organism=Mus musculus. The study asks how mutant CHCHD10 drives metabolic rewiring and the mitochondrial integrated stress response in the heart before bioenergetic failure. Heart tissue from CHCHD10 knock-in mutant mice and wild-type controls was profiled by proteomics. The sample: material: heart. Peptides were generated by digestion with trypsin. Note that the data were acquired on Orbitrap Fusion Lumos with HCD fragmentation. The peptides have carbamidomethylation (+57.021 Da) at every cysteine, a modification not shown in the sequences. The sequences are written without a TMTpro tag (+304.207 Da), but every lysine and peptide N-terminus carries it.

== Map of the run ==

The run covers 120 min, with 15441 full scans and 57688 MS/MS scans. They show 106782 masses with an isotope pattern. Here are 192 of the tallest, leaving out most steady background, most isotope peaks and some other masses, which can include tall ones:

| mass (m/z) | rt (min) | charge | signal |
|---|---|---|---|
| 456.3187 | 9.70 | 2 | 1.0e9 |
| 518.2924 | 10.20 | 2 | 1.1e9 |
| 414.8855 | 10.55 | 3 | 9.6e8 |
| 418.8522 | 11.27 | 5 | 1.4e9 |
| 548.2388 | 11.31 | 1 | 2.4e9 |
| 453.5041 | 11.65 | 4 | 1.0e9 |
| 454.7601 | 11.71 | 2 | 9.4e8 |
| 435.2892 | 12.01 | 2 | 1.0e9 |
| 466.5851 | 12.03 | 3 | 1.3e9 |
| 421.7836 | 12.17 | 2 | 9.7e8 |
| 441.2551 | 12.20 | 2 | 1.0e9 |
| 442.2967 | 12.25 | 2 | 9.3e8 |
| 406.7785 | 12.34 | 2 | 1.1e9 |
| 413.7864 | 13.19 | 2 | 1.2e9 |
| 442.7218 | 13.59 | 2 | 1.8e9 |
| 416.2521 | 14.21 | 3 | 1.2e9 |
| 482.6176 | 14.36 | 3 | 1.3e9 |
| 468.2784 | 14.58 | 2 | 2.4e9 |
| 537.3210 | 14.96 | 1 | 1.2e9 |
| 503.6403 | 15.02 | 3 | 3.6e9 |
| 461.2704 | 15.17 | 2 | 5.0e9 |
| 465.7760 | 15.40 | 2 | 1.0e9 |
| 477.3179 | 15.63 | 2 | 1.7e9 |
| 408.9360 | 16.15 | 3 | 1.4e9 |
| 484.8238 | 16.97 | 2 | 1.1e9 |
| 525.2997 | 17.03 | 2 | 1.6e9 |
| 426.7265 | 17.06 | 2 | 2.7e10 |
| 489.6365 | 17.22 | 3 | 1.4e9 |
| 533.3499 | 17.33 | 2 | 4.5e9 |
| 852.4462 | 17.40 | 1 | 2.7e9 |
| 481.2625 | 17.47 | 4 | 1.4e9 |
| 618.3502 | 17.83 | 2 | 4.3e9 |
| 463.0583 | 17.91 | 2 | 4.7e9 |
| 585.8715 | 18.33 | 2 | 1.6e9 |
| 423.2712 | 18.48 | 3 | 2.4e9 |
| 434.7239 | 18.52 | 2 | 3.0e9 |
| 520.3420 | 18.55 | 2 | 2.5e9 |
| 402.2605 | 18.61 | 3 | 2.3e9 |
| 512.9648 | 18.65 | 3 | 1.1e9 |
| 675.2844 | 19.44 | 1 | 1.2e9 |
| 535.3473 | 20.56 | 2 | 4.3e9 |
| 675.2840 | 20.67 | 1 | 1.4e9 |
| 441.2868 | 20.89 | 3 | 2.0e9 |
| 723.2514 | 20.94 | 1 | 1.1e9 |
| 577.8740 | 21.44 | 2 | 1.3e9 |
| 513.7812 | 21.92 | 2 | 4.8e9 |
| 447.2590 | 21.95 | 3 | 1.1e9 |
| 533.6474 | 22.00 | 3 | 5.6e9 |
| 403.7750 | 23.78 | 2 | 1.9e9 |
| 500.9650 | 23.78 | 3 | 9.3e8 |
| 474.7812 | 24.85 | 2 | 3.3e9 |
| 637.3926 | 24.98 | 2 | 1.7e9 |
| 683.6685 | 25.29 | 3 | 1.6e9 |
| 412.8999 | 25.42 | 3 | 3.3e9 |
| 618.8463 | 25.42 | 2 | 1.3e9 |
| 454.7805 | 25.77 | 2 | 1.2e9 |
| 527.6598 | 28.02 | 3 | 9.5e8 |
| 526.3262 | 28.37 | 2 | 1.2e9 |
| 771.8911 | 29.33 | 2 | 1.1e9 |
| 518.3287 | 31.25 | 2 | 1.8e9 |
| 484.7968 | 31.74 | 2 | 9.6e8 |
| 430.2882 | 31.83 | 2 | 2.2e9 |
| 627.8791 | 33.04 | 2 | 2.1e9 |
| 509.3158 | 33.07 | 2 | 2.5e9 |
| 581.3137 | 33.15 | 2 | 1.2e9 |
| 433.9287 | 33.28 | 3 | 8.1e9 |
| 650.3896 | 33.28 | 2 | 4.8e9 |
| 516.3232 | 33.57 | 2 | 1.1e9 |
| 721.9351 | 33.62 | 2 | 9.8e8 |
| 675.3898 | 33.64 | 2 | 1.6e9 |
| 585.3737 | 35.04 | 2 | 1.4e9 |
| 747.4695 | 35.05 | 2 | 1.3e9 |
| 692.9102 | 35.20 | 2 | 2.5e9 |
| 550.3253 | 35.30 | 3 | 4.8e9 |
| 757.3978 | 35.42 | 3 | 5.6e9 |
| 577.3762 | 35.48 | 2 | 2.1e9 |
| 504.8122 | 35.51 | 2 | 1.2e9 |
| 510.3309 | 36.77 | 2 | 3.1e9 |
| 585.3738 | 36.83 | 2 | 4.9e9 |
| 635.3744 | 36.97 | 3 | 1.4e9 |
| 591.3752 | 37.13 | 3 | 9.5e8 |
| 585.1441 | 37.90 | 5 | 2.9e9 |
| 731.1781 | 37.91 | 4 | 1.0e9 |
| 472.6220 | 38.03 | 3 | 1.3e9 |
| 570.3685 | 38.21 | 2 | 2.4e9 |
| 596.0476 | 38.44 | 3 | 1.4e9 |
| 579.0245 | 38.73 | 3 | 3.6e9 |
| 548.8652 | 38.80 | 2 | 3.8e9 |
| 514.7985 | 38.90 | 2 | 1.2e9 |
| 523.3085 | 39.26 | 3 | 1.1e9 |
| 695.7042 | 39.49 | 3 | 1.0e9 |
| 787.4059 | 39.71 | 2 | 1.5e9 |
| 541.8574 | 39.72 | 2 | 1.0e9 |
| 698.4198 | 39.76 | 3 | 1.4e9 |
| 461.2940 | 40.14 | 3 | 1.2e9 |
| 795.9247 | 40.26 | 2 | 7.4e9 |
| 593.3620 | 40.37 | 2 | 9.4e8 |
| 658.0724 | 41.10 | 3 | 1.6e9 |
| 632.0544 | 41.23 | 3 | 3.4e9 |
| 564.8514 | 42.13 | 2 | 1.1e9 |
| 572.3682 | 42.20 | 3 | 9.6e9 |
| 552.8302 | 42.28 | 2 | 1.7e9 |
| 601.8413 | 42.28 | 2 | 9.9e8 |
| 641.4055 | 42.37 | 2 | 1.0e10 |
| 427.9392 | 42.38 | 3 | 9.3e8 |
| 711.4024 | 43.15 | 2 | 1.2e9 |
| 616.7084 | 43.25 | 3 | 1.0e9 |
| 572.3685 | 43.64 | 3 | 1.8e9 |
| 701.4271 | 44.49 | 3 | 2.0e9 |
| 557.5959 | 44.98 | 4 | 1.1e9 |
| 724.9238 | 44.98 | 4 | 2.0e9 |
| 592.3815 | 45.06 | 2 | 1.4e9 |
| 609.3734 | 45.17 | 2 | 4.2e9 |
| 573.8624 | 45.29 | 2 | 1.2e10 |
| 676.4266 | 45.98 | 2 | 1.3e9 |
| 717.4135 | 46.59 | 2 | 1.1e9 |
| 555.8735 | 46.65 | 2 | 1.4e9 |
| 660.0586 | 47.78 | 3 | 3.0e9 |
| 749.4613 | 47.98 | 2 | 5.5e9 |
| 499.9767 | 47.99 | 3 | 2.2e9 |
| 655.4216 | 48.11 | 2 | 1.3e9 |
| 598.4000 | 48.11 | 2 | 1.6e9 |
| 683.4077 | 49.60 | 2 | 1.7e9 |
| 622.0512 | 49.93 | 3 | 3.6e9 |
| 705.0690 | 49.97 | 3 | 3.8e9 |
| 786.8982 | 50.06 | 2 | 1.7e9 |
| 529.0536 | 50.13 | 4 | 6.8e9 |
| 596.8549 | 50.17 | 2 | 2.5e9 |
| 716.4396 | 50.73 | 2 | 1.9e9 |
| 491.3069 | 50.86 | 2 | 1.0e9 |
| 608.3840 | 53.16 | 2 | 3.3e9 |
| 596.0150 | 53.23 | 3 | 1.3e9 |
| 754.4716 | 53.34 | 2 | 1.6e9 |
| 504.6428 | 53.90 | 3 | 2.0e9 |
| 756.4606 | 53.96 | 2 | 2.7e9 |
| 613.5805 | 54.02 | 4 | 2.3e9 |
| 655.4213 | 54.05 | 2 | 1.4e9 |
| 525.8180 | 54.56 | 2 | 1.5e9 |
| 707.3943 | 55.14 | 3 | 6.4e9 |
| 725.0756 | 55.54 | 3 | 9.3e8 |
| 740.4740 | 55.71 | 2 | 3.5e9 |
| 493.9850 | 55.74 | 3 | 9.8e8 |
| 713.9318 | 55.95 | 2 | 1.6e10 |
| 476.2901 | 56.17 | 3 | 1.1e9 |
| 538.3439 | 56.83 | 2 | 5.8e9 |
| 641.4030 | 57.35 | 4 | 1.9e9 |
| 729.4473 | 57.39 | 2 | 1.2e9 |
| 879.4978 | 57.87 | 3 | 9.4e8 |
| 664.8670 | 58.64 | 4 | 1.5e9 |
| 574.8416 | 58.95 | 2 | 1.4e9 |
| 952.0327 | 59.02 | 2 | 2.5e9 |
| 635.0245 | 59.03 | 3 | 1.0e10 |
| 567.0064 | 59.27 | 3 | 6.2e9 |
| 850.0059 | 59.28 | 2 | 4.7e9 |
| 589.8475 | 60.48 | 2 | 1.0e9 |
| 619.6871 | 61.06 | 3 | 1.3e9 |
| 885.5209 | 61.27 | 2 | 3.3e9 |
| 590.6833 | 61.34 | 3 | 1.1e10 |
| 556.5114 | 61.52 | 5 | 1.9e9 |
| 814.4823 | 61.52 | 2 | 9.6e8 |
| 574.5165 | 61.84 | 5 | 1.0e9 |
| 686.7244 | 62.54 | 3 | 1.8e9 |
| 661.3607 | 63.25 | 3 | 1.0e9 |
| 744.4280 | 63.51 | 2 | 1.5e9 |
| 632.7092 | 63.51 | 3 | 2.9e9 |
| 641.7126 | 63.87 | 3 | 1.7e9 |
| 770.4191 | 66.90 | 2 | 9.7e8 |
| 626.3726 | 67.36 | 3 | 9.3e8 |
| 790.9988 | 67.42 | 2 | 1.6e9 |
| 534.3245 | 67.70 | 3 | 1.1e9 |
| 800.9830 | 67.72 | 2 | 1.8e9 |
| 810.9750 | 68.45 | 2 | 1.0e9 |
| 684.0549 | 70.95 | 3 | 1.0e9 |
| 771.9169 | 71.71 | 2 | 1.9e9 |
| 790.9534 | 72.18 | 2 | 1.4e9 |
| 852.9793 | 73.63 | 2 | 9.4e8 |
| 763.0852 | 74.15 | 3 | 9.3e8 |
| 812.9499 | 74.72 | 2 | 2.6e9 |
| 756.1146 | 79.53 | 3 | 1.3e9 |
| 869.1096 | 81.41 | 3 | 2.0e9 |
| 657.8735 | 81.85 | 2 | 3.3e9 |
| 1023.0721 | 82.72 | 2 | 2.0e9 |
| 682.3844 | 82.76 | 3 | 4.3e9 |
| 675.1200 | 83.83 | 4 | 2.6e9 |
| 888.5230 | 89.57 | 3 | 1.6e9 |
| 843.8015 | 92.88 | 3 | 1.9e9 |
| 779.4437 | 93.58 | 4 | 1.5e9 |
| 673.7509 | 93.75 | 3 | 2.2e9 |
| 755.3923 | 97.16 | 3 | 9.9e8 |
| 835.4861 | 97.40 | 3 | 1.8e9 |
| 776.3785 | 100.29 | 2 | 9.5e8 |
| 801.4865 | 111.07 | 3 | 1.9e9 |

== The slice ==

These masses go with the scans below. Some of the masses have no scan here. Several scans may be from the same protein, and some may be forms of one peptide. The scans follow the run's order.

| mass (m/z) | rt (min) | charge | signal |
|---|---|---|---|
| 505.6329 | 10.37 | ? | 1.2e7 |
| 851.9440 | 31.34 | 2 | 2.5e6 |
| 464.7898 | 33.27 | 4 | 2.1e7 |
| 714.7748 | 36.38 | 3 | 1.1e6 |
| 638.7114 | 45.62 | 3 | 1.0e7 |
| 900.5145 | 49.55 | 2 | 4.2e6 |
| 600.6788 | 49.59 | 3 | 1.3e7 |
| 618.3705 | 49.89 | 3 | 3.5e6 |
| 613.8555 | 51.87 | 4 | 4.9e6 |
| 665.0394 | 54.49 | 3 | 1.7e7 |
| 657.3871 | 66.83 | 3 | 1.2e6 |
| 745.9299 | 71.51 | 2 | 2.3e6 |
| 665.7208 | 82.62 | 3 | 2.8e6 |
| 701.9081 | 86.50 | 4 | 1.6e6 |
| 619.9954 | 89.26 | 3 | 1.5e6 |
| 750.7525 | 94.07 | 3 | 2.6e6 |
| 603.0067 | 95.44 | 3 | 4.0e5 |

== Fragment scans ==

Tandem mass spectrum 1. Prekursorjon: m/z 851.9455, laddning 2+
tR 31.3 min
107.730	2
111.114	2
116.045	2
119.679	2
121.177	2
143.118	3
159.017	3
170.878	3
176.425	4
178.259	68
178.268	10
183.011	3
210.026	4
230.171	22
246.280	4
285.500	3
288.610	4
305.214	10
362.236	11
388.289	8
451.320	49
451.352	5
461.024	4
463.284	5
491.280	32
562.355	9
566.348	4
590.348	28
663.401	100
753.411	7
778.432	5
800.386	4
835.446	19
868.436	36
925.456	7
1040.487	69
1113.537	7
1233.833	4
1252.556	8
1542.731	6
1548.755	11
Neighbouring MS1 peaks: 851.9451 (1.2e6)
Assignments: 451.32 is y1; 566.35 is y2; 663.40 is y3; 778.43 is y4; 835.45 is y5; 1113.54 is y7; 362.24 is b1; 491.28 is b2; 590.35 is b3; 753.41 is b4; 868.44 is b5; 925.46 is b6; 1040.49 is b7; 1252.56 is b9; 463.28 is a2; 562.36 is a3; 305.21 is intact tag
Top candidate: GEVYDGDPDK, 99%
Source protein: Mitochondrial import inner membrane translocase subunit TIM44 (Timm44, O35857)

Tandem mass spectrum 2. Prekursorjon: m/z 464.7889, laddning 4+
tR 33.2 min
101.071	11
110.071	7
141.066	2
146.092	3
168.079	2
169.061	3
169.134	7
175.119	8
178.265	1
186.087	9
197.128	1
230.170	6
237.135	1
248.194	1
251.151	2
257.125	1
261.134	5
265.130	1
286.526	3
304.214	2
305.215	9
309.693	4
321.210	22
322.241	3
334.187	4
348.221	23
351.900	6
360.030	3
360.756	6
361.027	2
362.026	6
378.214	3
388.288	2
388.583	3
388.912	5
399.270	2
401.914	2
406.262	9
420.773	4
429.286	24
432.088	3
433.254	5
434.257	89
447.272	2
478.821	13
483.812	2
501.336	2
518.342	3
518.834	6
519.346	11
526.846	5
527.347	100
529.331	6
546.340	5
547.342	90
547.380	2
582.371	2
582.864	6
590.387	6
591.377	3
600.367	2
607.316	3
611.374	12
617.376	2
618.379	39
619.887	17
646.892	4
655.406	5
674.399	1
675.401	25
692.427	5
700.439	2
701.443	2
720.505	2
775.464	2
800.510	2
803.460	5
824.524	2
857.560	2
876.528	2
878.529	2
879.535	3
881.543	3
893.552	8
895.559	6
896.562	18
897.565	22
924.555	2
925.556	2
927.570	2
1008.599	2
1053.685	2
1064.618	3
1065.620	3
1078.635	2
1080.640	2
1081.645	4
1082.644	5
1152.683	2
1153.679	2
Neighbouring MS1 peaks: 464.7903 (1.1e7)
Assignments: 175.12 is y1; 304.21 is y2^2+; 720.51 is y3; 360.76 is y3^2+; 857.56 is y4; 429.29 is y4^2+; 286.53 is y4^3+; 478.82 is y5^2+; 1053.69 is y6; 527.35 is y6^2+; 351.90 is y6^3+; 591.38 is y7^2+; 619.89 is y8^2+; 655.41 is y9^2+; 434.26 is b1; 547.34 is b2; 618.38 is b3; 675.40 is b4; 803.46 is b5; 420.77 is y4-NH3^2+; 518.83 is y6-NH3^2+; 582.86 is y7-NH3^2+; 611.37 is y8-NH3^2+; 646.89 is y9-NH3^2+; 529.33 is b2-H2O; 600.37 is b3-H2O; 406.26 is a1; 519.35 is a2; 590.39 is a3; 775.46 is a5; 169.13 is internal PV-CO; 186.09 is internal GQ; 197.13 is internal PV; 237.14 is internal VH; 251.15 is internal HL; 257.13 is internal AGQ; 334.19 is internal PVH; 447.27 is internal PVHL; 101.07 is Q immonium; 110.07 is H immonium; 305.22 is intact tag
Top candidate: ELAGQPVHLKR, 99%
Source protein: Calpain-1 catalytic subunit (Capn1, O35350)

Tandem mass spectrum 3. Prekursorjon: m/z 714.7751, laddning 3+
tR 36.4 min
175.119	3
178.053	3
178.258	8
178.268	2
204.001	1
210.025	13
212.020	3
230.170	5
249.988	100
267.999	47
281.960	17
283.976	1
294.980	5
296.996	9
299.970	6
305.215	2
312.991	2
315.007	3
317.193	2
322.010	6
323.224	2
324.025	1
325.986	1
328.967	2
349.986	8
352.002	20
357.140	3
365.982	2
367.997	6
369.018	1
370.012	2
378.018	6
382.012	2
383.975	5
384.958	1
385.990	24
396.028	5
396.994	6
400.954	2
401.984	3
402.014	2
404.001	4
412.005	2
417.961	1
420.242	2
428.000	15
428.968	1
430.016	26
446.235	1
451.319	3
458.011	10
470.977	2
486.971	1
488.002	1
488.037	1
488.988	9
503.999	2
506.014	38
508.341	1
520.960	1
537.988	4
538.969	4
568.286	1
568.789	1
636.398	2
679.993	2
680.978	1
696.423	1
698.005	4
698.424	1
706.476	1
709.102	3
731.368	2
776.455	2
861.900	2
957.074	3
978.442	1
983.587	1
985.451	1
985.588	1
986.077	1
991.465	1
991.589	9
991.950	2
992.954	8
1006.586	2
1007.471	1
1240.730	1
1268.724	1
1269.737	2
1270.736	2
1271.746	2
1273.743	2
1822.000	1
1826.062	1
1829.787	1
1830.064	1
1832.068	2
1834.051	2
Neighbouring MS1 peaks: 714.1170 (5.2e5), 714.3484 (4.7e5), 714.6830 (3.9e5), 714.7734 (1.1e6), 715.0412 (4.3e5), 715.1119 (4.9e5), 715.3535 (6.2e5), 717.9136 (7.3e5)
Assignments: 175.12 is y1; 317.19 is y3; 446.24 is y4; 731.37 is y7; 706.48 is b4^2+; 709.10 is parent-NH3^3+; 305.22 is intact tag
Top candidate: KIKEGVEEAAR, 90%
Source protein: Mitochondrial import inner membrane translocase subunit TIM44 (Timm44, O35857)

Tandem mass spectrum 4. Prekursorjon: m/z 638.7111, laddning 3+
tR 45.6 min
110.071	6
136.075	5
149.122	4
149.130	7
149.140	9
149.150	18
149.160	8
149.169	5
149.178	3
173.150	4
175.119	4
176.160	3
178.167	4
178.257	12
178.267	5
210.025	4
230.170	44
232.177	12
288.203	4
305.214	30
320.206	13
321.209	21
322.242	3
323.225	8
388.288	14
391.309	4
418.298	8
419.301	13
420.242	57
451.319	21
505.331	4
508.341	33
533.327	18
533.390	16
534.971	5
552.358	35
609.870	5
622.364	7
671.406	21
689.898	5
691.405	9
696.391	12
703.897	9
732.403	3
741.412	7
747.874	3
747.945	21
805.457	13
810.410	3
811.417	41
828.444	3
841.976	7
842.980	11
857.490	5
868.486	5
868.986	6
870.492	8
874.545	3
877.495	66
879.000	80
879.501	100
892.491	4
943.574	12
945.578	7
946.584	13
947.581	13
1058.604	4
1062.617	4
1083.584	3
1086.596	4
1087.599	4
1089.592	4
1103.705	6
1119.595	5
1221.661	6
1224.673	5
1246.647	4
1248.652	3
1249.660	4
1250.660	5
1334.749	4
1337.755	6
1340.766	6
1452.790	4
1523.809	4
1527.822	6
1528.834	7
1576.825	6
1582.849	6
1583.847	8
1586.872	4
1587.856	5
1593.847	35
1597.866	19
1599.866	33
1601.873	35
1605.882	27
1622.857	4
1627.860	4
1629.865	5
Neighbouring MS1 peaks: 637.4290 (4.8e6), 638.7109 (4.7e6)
Assignments: 451.32 is y1; 508.34 is y2; 671.41 is y3; 1103.71 is y4; 552.36 is y4^2+; 609.87 is y5^2+; 691.41 is y6^2+; 747.95 is y7^2+; 420.24 is b1; 533.33 is b2; 696.39 is b3; 811.42 is b4; 622.36 is b5^2+; 703.90 is b6^2+; 732.40 is b7^2+; 505.33 is a2; 136.08 is Y immonium; 305.21 is intact tag
Top candidate: DIYDKYGK, 99%
Source protein: DnaJ homolog subfamily B member 6 (Dnajb6, O54946) (or a close relative)

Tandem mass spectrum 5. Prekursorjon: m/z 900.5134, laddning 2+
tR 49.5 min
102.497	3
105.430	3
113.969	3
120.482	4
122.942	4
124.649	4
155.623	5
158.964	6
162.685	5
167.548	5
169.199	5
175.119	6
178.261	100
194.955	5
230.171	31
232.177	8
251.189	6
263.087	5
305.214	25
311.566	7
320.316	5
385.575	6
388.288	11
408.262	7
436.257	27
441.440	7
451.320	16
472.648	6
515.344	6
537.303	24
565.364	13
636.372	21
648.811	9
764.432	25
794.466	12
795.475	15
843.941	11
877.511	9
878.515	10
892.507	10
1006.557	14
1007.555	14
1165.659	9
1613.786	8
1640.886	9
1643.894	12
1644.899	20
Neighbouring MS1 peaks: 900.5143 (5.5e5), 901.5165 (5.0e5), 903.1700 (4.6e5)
Assignments: 451.32 is y1; 565.36 is y2; 794.47 is y4; 436.26 is b1; 537.30 is b2; 636.37 is b3; 764.43 is b4; 877.51 is b5; 1006.56 is b6; 408.26 is a1; 305.21 is intact tag; 878.52 is b5 M+1; 1007.56 is b6 M+1
Top candidate: MTVQLETQNK, 99%
Source protein: Biliverdin reductase A (Blvra, Q9CY64)

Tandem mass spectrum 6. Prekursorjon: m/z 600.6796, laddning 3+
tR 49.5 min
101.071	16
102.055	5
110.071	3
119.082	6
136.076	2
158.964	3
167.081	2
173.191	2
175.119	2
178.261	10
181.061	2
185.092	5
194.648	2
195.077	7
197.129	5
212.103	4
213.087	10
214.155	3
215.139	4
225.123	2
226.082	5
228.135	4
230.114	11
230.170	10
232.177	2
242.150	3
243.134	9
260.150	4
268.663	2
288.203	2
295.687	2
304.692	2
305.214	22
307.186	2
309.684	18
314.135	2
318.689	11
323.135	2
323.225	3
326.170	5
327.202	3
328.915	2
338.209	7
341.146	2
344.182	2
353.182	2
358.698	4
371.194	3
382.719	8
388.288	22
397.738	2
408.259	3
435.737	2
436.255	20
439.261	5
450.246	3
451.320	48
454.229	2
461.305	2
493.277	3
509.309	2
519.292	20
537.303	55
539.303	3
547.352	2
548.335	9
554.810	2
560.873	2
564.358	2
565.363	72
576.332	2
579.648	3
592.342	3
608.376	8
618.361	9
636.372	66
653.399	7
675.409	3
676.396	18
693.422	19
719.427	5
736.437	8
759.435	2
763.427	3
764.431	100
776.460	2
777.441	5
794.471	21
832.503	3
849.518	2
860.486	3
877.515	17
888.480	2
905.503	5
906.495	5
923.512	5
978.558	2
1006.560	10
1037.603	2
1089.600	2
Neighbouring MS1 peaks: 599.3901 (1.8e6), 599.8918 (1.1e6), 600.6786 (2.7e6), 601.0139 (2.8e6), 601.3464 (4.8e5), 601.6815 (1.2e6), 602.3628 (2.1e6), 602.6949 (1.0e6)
Same neutral mass as scan 5, in a different charge state and at about the same time. The peaks in common include that scan's b2, b3, b4, b5, b6, y1, y2 and y4.
Assignments: 451.32 is y1; 565.36 is y2; 693.42 is y3; 794.47 is y4; 397.74 is y4^2+; 923.51 is y5; 436.26 is b1; 537.30 is b2; 636.37 is b3; 764.43 is b4; 877.52 is b5; 1006.56 is b6; 547.35 is y2-H2O; 548.34 is y2-NH3; 675.41 is y3-H2O; 676.40 is y3-NH3; 776.46 is y4-H2O; 777.44 is y4-NH3; 905.50 is y5-H2O; 519.29 is b2-H2O; 618.36 is b3-H2O; 860.49 is b5-NH3; 1089.60 is b7-H2O; 408.26 is a1; 509.31 is a2; 608.38 is a3; 736.44 is a4; 849.52 is a5; 978.56 is a6; 212.10 is internal TQ-H2O; 214.16 is internal QL-CO; 215.14 is internal LE-CO; 225.12 is internal LE-H2O; 228.14 is internal VQ; 230.11 is internal TQ; 242.15 is internal QL; 243.13 is internal LE; 326.17 is internal LET-H2O; 344.18 is internal LET; 353.18 is internal QLE-H2O; 371.19 is internal QLE; 101.07 is Q immonium; 102.06 is E immonium; 305.21 is intact tag
Top candidate: MTVQLETQNK, 99%
Source protein: Biliverdin reductase A (Blvra, Q9CY64)

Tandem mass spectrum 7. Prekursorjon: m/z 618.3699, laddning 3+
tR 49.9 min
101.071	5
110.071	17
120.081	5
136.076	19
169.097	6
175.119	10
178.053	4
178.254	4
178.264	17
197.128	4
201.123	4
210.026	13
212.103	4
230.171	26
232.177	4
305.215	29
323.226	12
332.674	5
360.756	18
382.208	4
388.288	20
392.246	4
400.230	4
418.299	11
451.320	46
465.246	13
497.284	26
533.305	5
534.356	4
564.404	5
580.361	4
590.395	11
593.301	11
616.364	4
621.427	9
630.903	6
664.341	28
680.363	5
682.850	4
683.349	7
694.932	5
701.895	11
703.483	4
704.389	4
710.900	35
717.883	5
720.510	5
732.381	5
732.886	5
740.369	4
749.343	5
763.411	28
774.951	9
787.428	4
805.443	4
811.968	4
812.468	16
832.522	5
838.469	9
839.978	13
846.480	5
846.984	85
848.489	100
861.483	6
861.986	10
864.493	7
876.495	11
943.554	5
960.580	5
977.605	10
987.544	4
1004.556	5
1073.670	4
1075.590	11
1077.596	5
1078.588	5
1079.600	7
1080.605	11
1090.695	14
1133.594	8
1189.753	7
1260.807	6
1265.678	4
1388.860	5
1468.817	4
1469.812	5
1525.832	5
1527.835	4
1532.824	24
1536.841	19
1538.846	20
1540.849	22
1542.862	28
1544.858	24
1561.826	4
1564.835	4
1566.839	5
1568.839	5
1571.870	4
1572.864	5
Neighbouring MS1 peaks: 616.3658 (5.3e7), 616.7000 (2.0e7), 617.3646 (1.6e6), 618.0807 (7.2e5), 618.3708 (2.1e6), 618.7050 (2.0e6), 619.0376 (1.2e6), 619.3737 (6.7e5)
Assignments: 451.32 is y1; 720.51 is y3; 360.76 is y3^2+; 977.61 is y5; 1090.70 is y6; 1189.75 is y7; 1260.81 is y8; 630.90 is y8^2+; 1388.86 is y9; 694.93 is y9^2+; 465.25 is b1; 593.30 is b2; 664.34 is b3; 763.41 is b4; 876.50 is b5; 1004.56 is b6; 1133.59 is b7; 701.90 is b9^2+; 590.40 is y2-NH3; 703.48 is y3-NH3; 832.52 is y4-NH3; 960.58 is y5-NH3; 1073.67 is y6-NH3; 101.07 is Q immonium; 305.22 is intact tag
Top candidate: CQAVIQELRK, 99%
Source protein: Cx9C motif-containing protein 4 (Cmc4, Q61908)

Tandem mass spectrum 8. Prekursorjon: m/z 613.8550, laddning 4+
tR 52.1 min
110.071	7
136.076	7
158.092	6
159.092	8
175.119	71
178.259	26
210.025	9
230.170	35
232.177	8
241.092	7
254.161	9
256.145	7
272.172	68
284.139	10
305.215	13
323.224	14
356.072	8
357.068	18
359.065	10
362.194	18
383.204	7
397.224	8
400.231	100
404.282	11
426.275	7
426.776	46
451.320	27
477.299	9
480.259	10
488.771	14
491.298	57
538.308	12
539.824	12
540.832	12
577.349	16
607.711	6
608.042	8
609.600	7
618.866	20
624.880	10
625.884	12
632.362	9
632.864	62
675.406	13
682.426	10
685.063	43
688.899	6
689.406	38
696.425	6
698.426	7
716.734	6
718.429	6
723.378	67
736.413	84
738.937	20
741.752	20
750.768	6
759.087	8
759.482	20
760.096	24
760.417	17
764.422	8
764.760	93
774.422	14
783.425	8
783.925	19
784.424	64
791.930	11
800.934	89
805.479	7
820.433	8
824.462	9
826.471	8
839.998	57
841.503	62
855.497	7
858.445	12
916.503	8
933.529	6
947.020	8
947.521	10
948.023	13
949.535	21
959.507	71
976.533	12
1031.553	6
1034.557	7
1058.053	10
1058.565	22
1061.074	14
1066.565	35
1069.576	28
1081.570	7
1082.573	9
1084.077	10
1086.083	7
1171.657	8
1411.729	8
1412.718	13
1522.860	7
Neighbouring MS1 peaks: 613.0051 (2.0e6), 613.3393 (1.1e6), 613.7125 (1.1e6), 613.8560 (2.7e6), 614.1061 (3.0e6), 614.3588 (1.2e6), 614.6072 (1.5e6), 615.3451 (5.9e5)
Assignments: 175.12 is y1; 400.23 is y3; 723.38 is y6; 362.19 is y6^2+; 976.53 is y8; 488.77 is y8^2+; 538.31 is y9^2+; 736.41 is y12^2+; 800.93 is y13^2+; 858.45 is y14^2+; 426.78 is b2^2+; 491.30 is b3^2+; 539.82 is b4^2+; 632.86 is b5^2+; 689.41 is b6^2+; 738.94 is b7^2+; 577.35 is b9^3+; 685.06 is b12^3+; 760.10 is b14^3+; 158.09 is y1-NH3; 383.20 is y3-NH3; 959.51 is y8-NH3; 480.26 is y8-NH3^2+; 1171.66 is y10-NH3; 791.93 is y13-H2O^2+; 609.60 is parent-NH3^4+; 254.16 is internal PR; 256.15 is internal PW-CO; 284.14 is internal PW; 397.22 is internal PWL; 159.09 is W immonium; 305.22 is intact tag
Top candidate: KDEPWLVPRPPEPQR, 99%
Source protein: Evolutionarily conserved signaling intermediate in Toll pathway, mitochondrial (Ecsit, Q9QZH6)

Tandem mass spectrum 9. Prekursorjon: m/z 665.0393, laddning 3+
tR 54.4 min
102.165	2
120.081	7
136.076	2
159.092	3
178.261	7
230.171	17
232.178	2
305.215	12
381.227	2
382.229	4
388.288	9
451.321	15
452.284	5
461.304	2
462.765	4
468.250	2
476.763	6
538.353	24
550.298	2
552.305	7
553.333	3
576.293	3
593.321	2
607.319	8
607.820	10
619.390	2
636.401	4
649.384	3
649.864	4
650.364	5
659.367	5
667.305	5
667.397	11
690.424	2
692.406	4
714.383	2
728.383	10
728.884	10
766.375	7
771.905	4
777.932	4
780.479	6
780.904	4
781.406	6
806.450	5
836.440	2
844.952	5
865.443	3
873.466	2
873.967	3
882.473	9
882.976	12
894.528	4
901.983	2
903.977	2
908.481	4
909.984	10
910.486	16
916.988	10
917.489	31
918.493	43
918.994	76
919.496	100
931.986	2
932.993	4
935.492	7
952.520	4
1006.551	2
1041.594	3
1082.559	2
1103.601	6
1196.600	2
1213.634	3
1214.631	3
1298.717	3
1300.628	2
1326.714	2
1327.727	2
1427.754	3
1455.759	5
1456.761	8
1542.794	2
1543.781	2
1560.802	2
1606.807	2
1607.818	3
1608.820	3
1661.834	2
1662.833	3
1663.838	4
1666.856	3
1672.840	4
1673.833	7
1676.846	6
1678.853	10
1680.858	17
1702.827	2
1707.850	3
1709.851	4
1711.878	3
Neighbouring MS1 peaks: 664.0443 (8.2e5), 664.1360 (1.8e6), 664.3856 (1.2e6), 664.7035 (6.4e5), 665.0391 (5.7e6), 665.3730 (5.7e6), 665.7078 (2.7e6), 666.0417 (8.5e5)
Assignments: 451.32 is y1; 538.35 is y2; 667.40 is y3; 780.48 is y4; 894.53 is y5; 1041.59 is y6; 452.28 is b1; 553.33 is b2; 952.52 is b5; 476.76 is b5^2+; 550.30 is b6^2+; 1213.63 is b7; 607.32 is b7^2+; 1326.71 is b8; 1455.76 is b9; 728.38 is b9^2+; 1542.79 is b10; 771.91 is b10^2+; 649.38 is y3-H2O; 650.36 is y3-NH3; 382.23 is y4-NH3^2+; 692.41 is b3-NH3; 806.45 is b4-NH3; 935.49 is b5-NH3; 468.25 is b5-NH3^2+; 1082.56 is b6-NH3; 1196.60 is b7-NH3; 1298.72 is a8; 659.37 is parent-NH3^3+; 120.08 is F immonium; 305.22 is intact tag; 607.82 is b7^2+ M+1; 728.88 is b9^2+ M+1; 1214.63 is b7 M+1; 1327.73 is b8 M+1; 1456.76 is b9 M+1
Top candidate: FTRNEFNLESK, 99%
Source protein: Ras-related protein Rab-11B (Rab11b, P46638) (or a close relative)

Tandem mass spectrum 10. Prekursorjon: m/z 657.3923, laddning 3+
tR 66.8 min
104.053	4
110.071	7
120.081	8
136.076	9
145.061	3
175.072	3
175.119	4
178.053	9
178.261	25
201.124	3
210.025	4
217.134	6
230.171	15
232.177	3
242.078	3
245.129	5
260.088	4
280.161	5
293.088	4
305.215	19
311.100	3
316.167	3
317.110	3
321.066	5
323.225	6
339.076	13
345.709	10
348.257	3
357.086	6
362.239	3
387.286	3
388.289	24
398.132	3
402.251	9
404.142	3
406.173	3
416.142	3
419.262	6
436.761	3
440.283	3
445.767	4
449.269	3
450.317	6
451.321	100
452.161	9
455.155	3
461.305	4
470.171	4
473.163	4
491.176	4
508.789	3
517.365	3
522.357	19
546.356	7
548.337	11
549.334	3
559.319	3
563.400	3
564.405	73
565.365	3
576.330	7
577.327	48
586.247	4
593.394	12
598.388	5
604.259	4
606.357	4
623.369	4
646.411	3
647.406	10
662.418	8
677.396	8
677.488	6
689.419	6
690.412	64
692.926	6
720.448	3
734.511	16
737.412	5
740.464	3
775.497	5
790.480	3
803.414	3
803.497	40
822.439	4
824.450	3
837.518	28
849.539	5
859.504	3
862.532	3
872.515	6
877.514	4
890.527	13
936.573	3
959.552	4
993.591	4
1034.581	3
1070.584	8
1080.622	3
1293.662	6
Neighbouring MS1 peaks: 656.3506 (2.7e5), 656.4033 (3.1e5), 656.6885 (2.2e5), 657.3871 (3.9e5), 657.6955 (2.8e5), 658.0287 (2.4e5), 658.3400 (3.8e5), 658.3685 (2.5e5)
Assignments: 451.32 is y1; 564.41 is y2; 677.49 is y3; 734.51 is y4; 849.54 is y5; 936.57 is y6; 993.59 is y7; 1080.62 is y8; 362.24 is b1; 449.27 is b2; 577.33 is b3; 690.41 is b4; 803.50 is b5; 890.53 is b6; 1034.58 is b8; 1293.66 is b11; 559.32 is b3-H2O; 872.52 is b6-H2O; 959.55 is b7-H2O; 549.33 is a3; 662.42 is a4; 775.50 is a5; 862.53 is a6; 145.06 is internal SG; 175.07 is internal SS; 201.12 is internal LS; 242.08 is internal GSD-H2O; 260.09 is internal GSD; 317.11 is internal GSDG; 305.22 is intact tag
Top candidate: GSQLLSSGSDGLLK, 90%
Source protein: Transducin beta-like protein 3 (Tbl3, Q8C4J7)

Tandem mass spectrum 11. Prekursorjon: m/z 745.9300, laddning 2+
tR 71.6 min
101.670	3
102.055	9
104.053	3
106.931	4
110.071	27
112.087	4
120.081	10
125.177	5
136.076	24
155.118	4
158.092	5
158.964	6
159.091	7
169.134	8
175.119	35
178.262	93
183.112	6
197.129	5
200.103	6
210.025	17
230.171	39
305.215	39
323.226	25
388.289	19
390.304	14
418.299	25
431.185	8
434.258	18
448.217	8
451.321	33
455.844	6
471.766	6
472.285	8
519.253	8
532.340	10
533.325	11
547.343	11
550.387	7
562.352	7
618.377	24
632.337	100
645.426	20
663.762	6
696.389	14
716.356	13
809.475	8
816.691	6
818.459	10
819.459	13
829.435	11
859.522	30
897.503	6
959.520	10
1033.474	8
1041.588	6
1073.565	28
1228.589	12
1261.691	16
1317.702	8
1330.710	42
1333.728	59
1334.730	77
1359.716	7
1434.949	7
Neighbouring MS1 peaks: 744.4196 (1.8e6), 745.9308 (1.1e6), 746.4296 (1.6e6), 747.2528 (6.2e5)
Assignments: 175.12 is y1; 448.22 is y4; 519.25 is y5; 632.34 is y6; 959.52 is y9; 1073.57 is y10; 418.30 is b1; 532.34 is b2; 645.43 is b3; 859.52 is b5; 158.09 is y1-NH3; 431.19 is y4-NH3; 390.30 is a1; 102.06 is E immonium; 112.09 is R-NH3 immonium; 305.22 is intact tag
Top candidate: LNLVDLAGSER, 90% / INLVDLAGSER, 10%
Source protein: Kinesin-like protein KIF3B (Kif3b, Q61771) (or a close relative)

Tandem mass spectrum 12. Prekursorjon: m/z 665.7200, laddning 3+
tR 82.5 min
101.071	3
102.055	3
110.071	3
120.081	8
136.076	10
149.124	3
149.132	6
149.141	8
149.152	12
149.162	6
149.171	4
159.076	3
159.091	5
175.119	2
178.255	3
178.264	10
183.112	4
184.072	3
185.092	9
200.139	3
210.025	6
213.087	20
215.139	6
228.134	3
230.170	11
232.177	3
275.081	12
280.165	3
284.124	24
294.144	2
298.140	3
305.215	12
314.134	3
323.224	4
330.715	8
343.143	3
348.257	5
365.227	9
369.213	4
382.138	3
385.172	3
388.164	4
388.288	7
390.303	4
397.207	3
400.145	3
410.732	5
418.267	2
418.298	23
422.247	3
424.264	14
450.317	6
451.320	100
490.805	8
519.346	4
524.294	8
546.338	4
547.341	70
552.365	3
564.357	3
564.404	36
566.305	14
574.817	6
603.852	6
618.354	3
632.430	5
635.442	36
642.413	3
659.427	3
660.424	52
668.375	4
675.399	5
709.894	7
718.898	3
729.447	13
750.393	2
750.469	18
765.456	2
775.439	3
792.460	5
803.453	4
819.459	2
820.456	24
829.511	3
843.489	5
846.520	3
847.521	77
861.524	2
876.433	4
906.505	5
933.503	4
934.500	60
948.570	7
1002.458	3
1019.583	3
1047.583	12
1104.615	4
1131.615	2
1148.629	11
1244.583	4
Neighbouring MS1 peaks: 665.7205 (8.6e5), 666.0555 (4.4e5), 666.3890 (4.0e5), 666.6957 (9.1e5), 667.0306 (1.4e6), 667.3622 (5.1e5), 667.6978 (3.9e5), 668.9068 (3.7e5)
Assignments: 451.32 is y1; 564.40 is y2; 635.44 is y3; 750.47 is y4; 847.52 is y5; 424.26 is y5^2+; 948.57 is y6; 418.30 is b1; 547.34 is b2; 660.42 is b3; 820.46 is b4; 934.50 is b5; 1047.58 is b6; 1148.63 is b7; 829.51 is y5-H2O; 642.41 is b3-H2O; 1131.62 is b7-NH3; 390.30 is a1; 519.35 is a2; 632.43 is a3; 792.46 is a4; 906.51 is a5; 1019.58 is a6; 185.09 is internal PD-CO; 200.14 is internal NL-CO; 213.09 is internal PD; 215.14 is internal LT; 228.13 is internal NL; 275.08 is internal CN; 284.12 is internal PDA; 314.13 is internal TPD; 385.17 is internal TPDA; 388.16 is internal ICN; 397.21 is internal PDAL; 102.06 is E immonium; 305.22 is intact tag
Top candidate: LEICNLTPDALK, 99%
Source protein: Calpain-1 catalytic subunit (Capn1, O35350)

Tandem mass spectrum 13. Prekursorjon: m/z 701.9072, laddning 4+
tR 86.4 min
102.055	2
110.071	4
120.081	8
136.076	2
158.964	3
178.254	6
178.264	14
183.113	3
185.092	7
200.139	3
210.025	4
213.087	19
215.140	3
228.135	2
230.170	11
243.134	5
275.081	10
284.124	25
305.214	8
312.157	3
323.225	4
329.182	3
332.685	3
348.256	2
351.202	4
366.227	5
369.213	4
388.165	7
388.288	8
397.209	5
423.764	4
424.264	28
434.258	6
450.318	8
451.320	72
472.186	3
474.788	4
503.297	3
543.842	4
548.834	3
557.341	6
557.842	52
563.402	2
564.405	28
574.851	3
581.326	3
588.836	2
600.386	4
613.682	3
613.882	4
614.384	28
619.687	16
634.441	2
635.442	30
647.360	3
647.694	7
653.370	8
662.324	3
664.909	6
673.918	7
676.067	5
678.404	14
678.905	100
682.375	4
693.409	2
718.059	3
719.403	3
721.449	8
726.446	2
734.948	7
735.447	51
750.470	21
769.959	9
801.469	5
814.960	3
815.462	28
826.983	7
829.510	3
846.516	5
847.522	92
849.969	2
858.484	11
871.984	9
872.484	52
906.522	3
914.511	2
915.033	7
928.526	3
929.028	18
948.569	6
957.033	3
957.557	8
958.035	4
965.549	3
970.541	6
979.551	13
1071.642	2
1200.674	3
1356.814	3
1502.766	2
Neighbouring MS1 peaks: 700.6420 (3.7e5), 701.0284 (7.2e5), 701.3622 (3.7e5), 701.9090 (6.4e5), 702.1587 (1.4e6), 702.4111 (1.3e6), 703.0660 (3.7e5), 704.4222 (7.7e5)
Against scan 12, the neutral mass is about 809.46 Da heavier. The peaks in common include scan 12's y1, y2, y3, y4, y5, y5^2+ and y6. Shifted by that mass: that scan's b2 to 1356.81 (b6 here).
Assignments: 451.32 is y1; 564.41 is y2; 635.44 is y3; 750.47 is y4; 847.52 is y5; 424.26 is y5^2+; 948.57 is y6; 474.79 is y6^2+; 434.26 is b1; 581.33 is b2; 682.38 is b3; 557.84 is b4^2+; 614.38 is b5^2+; 1356.81 is b6; 678.91 is b6^2+; 735.45 is b7^2+; 815.46 is b8^2+; 872.48 is b9^2+; 929.03 is b10^2+; 979.55 is b11^2+; 829.51 is y5-H2O; 548.83 is b4-H2O^2+; 726.45 is b7-H2O^2+; 970.54 is b11-H2O^2+; 185.09 is internal PD-CO; 200.14 is internal NL-CO; 213.09 is internal PD; 215.14 is internal LT; 228.14 is internal NL; 243.13 is internal LE; 275.08 is internal CN; 284.12 is internal PDA; 329.18 is internal NLT; 388.17 is internal ICN; 397.21 is internal PDAL; 102.06 is E immonium; 120.08 is F immonium; 305.21 is intact tag
Top candidate: EFTKLEICNLTPDALK, 99%
Source protein: Calpain-1 catalytic subunit (Capn1, O35350)

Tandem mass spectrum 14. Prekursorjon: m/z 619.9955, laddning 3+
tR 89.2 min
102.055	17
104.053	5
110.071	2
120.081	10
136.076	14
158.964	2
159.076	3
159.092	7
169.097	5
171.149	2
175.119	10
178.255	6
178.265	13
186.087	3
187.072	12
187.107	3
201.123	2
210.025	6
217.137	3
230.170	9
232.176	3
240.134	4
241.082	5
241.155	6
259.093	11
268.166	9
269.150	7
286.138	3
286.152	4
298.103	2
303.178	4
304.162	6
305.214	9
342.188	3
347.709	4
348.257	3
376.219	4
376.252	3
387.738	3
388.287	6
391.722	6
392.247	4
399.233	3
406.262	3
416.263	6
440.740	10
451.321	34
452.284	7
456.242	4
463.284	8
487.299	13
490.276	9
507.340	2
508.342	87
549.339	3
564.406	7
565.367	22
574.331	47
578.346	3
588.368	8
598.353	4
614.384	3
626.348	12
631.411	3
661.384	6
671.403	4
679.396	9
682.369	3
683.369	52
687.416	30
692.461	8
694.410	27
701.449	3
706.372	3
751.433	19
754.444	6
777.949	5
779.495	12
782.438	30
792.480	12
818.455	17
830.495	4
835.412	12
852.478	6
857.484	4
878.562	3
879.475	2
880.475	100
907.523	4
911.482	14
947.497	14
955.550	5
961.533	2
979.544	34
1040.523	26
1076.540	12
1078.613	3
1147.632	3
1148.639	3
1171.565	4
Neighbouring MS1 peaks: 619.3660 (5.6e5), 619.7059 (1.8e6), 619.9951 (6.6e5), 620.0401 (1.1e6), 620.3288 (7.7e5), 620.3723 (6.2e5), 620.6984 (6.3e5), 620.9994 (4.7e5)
Assignments: 175.12 is y1; 303.18 is y2; 416.26 is y3; 487.30 is y4; 574.33 is y5; 687.42 is y6; 818.46 is y7; 947.50 is y8; 1076.54 is y9; 406.26 is b1; 463.28 is b2; 626.35 is b3; 683.37 is b4; 782.44 is b5; 911.48 is b6; 1040.52 is b7; 1171.57 is b8; 286.15 is y2-NH3; 399.23 is y3-NH3; 598.35 is a3; 754.44 is a5; 286.14 is internal GVE; 102.06 is E immonium; 104.05 is M immonium; 136.08 is Y immonium; 305.21 is intact tag
Top candidate: TGYGVEEMISALQR, 99%
Source protein: Nitric oxide-associated protein 1 (Noa1, Q9JJG9)
Likely interfering peptide: FIEGEVVSALGK, charge 3, m/z 619.71; its peaks: 451.32 is y1; 508.34 is y2; 565.37 is b2; 692.46 is y4; 694.41 is b3; 751.43 is b4; 779.50 is y5; 878.56 is y6; 880.48 is b5; 979.54 is b6; 1078.61 is b7

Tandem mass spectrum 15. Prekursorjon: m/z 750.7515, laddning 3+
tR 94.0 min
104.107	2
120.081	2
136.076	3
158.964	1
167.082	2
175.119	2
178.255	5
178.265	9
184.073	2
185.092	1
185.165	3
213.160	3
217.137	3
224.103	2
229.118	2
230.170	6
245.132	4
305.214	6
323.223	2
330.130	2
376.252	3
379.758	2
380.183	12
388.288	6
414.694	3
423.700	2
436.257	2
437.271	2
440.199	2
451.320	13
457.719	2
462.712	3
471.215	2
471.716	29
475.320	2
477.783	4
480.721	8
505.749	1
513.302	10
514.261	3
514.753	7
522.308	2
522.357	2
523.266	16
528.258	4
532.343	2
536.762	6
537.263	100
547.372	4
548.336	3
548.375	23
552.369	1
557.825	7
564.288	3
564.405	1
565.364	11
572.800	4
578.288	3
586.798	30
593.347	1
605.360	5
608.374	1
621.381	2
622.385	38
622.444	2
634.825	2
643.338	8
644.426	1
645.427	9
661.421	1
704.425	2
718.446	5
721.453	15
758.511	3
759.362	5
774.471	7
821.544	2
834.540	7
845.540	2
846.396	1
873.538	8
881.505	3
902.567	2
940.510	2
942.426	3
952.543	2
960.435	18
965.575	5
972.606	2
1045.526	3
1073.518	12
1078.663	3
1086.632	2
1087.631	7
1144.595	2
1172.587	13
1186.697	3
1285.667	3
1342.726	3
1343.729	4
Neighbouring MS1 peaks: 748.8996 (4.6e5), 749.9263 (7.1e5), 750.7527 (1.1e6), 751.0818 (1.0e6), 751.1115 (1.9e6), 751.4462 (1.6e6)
Assignments: 451.32 is y1; 565.36 is y2; 622.39 is y3; 721.45 is y4; 834.54 is y5; 965.58 is y6; 1078.66 is y7; 759.36 is b4; 380.18 is b4^2+; 846.40 is b5; 423.70 is b5^2+; 960.44 is b6; 480.72 is b6^2+; 1073.52 is b7; 537.26 is b7^2+; 1172.59 is b8; 586.80 is b8^2+; 1285.67 is b9; 643.34 is b9^2+; 548.34 is y2-NH3; 605.36 is y3-NH3; 704.43 is y4-NH3; 414.69 is b5-H2O^2+; 942.43 is b6-H2O; 471.72 is b6-H2O^2+; 528.26 is b7-H2O^2+; 578.29 is b8-NH3^2+; 634.83 is b9-NH3^2+; 1045.53 is a7; 1144.60 is a8; 185.17 is internal IV-CO; 213.16 is internal IV; 217.14 is internal IM-CO; 245.13 is internal IM; 305.21 is intact tag
Top candidate: DH(ox)ADSNIVIMLVGNK, 70% / none of these, 30%
Source protein: Ras-related protein Rab-11B (Rab11b, P46638) (or a close relative), if the peptide is right

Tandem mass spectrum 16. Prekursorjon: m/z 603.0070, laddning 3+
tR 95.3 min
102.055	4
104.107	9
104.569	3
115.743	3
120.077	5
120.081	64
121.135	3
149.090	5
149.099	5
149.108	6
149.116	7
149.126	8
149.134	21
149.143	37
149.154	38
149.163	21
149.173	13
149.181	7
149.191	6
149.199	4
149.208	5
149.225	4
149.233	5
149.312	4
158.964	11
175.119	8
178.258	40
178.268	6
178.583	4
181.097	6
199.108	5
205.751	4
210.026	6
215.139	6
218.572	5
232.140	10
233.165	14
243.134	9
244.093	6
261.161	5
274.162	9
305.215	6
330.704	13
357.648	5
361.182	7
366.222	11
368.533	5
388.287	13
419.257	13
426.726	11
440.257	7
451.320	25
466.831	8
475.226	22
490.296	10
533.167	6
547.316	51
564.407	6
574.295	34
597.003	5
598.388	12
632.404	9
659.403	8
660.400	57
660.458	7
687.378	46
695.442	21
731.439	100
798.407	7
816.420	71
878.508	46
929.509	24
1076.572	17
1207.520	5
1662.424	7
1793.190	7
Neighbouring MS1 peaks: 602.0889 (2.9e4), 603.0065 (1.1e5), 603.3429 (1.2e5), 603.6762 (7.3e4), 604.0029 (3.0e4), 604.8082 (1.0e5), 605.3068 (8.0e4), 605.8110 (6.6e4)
Assignments: 175.12 is y1; 232.14 is y2; 361.18 is y3; 181.10 is y3^2+; 475.23 is y4; 574.30 is y5; 687.38 is y6; 816.42 is y7; 929.51 is y8; 1076.57 is y9; 419.26 is b1; 490.30 is b2; 547.32 is b3; 660.40 is b4; 731.44 is b5; 878.51 is b6; 798.41 is y7-H2O; 632.40 is a4; 597.00 is parent-H2O^3+; 215.14 is internal IE-CO; 233.17 is internal FI-CO; 243.13 is internal IE; 244.09 is internal NE; 261.16 is internal FI; 102.06 is E immonium; 120.08 is F immonium; 305.22 is intact tag
Top candidate: NAGLAFIELVNEGR, 99%
Source protein: Lipopolysaccharide-responsive and beige-like anchor protein (Lrba, Q9ESE1)

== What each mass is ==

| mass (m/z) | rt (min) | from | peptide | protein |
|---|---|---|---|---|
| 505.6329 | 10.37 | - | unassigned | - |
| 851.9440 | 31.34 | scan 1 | GEVYDGDPDK | Timm44 |
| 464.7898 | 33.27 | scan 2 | ELAGQPVHLKR | Capn1 |
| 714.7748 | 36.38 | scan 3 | KIKEGVEEAAR | Timm44 |
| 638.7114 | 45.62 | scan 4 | DIYDKYGK | Dnajb6 (or a close relative) |
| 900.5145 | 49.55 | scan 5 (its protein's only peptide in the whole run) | MTVQLETQNK | Blvra (rests on one peptide) |
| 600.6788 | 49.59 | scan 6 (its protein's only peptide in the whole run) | MTVQLETQNK | Blvra (rests on one peptide) |
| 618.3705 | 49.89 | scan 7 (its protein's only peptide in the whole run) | CQAVIQELRK | Cmc4 (rests on one peptide) |
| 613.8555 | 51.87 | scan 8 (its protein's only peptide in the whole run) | KDEPWLVPRPPEPQR | Ecsit (rests on one peptide) |
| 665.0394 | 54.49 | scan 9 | FTRNEFNLESK | Rab11b (or a close relative) |
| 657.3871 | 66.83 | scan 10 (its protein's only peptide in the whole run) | GSQLLSSGSDGLLK | Tbl3 (rests on one peptide) |
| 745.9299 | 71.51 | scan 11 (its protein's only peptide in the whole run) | LNLVDLAGSER | Kif3b (or a close relative) (rests on one peptide) |
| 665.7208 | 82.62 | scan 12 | LEICNLTPDALK | Capn1 |
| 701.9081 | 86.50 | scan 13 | EFTKLEICNLTPDALK | Capn1 |
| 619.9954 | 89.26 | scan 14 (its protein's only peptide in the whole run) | TGYGVEEMISALQR | Noa1 (rests on one peptide) |
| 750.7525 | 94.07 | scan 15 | DH(ox)ADSNIVIMLVGNK (uncertain) | Rab11b (or a close relative), if the peptide is right |
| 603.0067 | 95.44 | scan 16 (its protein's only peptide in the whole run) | NAGLAFIELVNEGR | Lrba (rests on one peptide) |

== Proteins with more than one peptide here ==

- Scans 1 and 3: 2 peptides of Mitochondrial import inner membrane translocase subunit TIM44 (Timm44, O35857). These scans cover residues 144-154 and 406-415 of its 452 residues.
- Scans 2, 12 and 13: 3 peptides of Calpain-1 catalytic subunit (Capn1, O35350). These scans cover residues 344-359 and 451-461 of its 713 residues.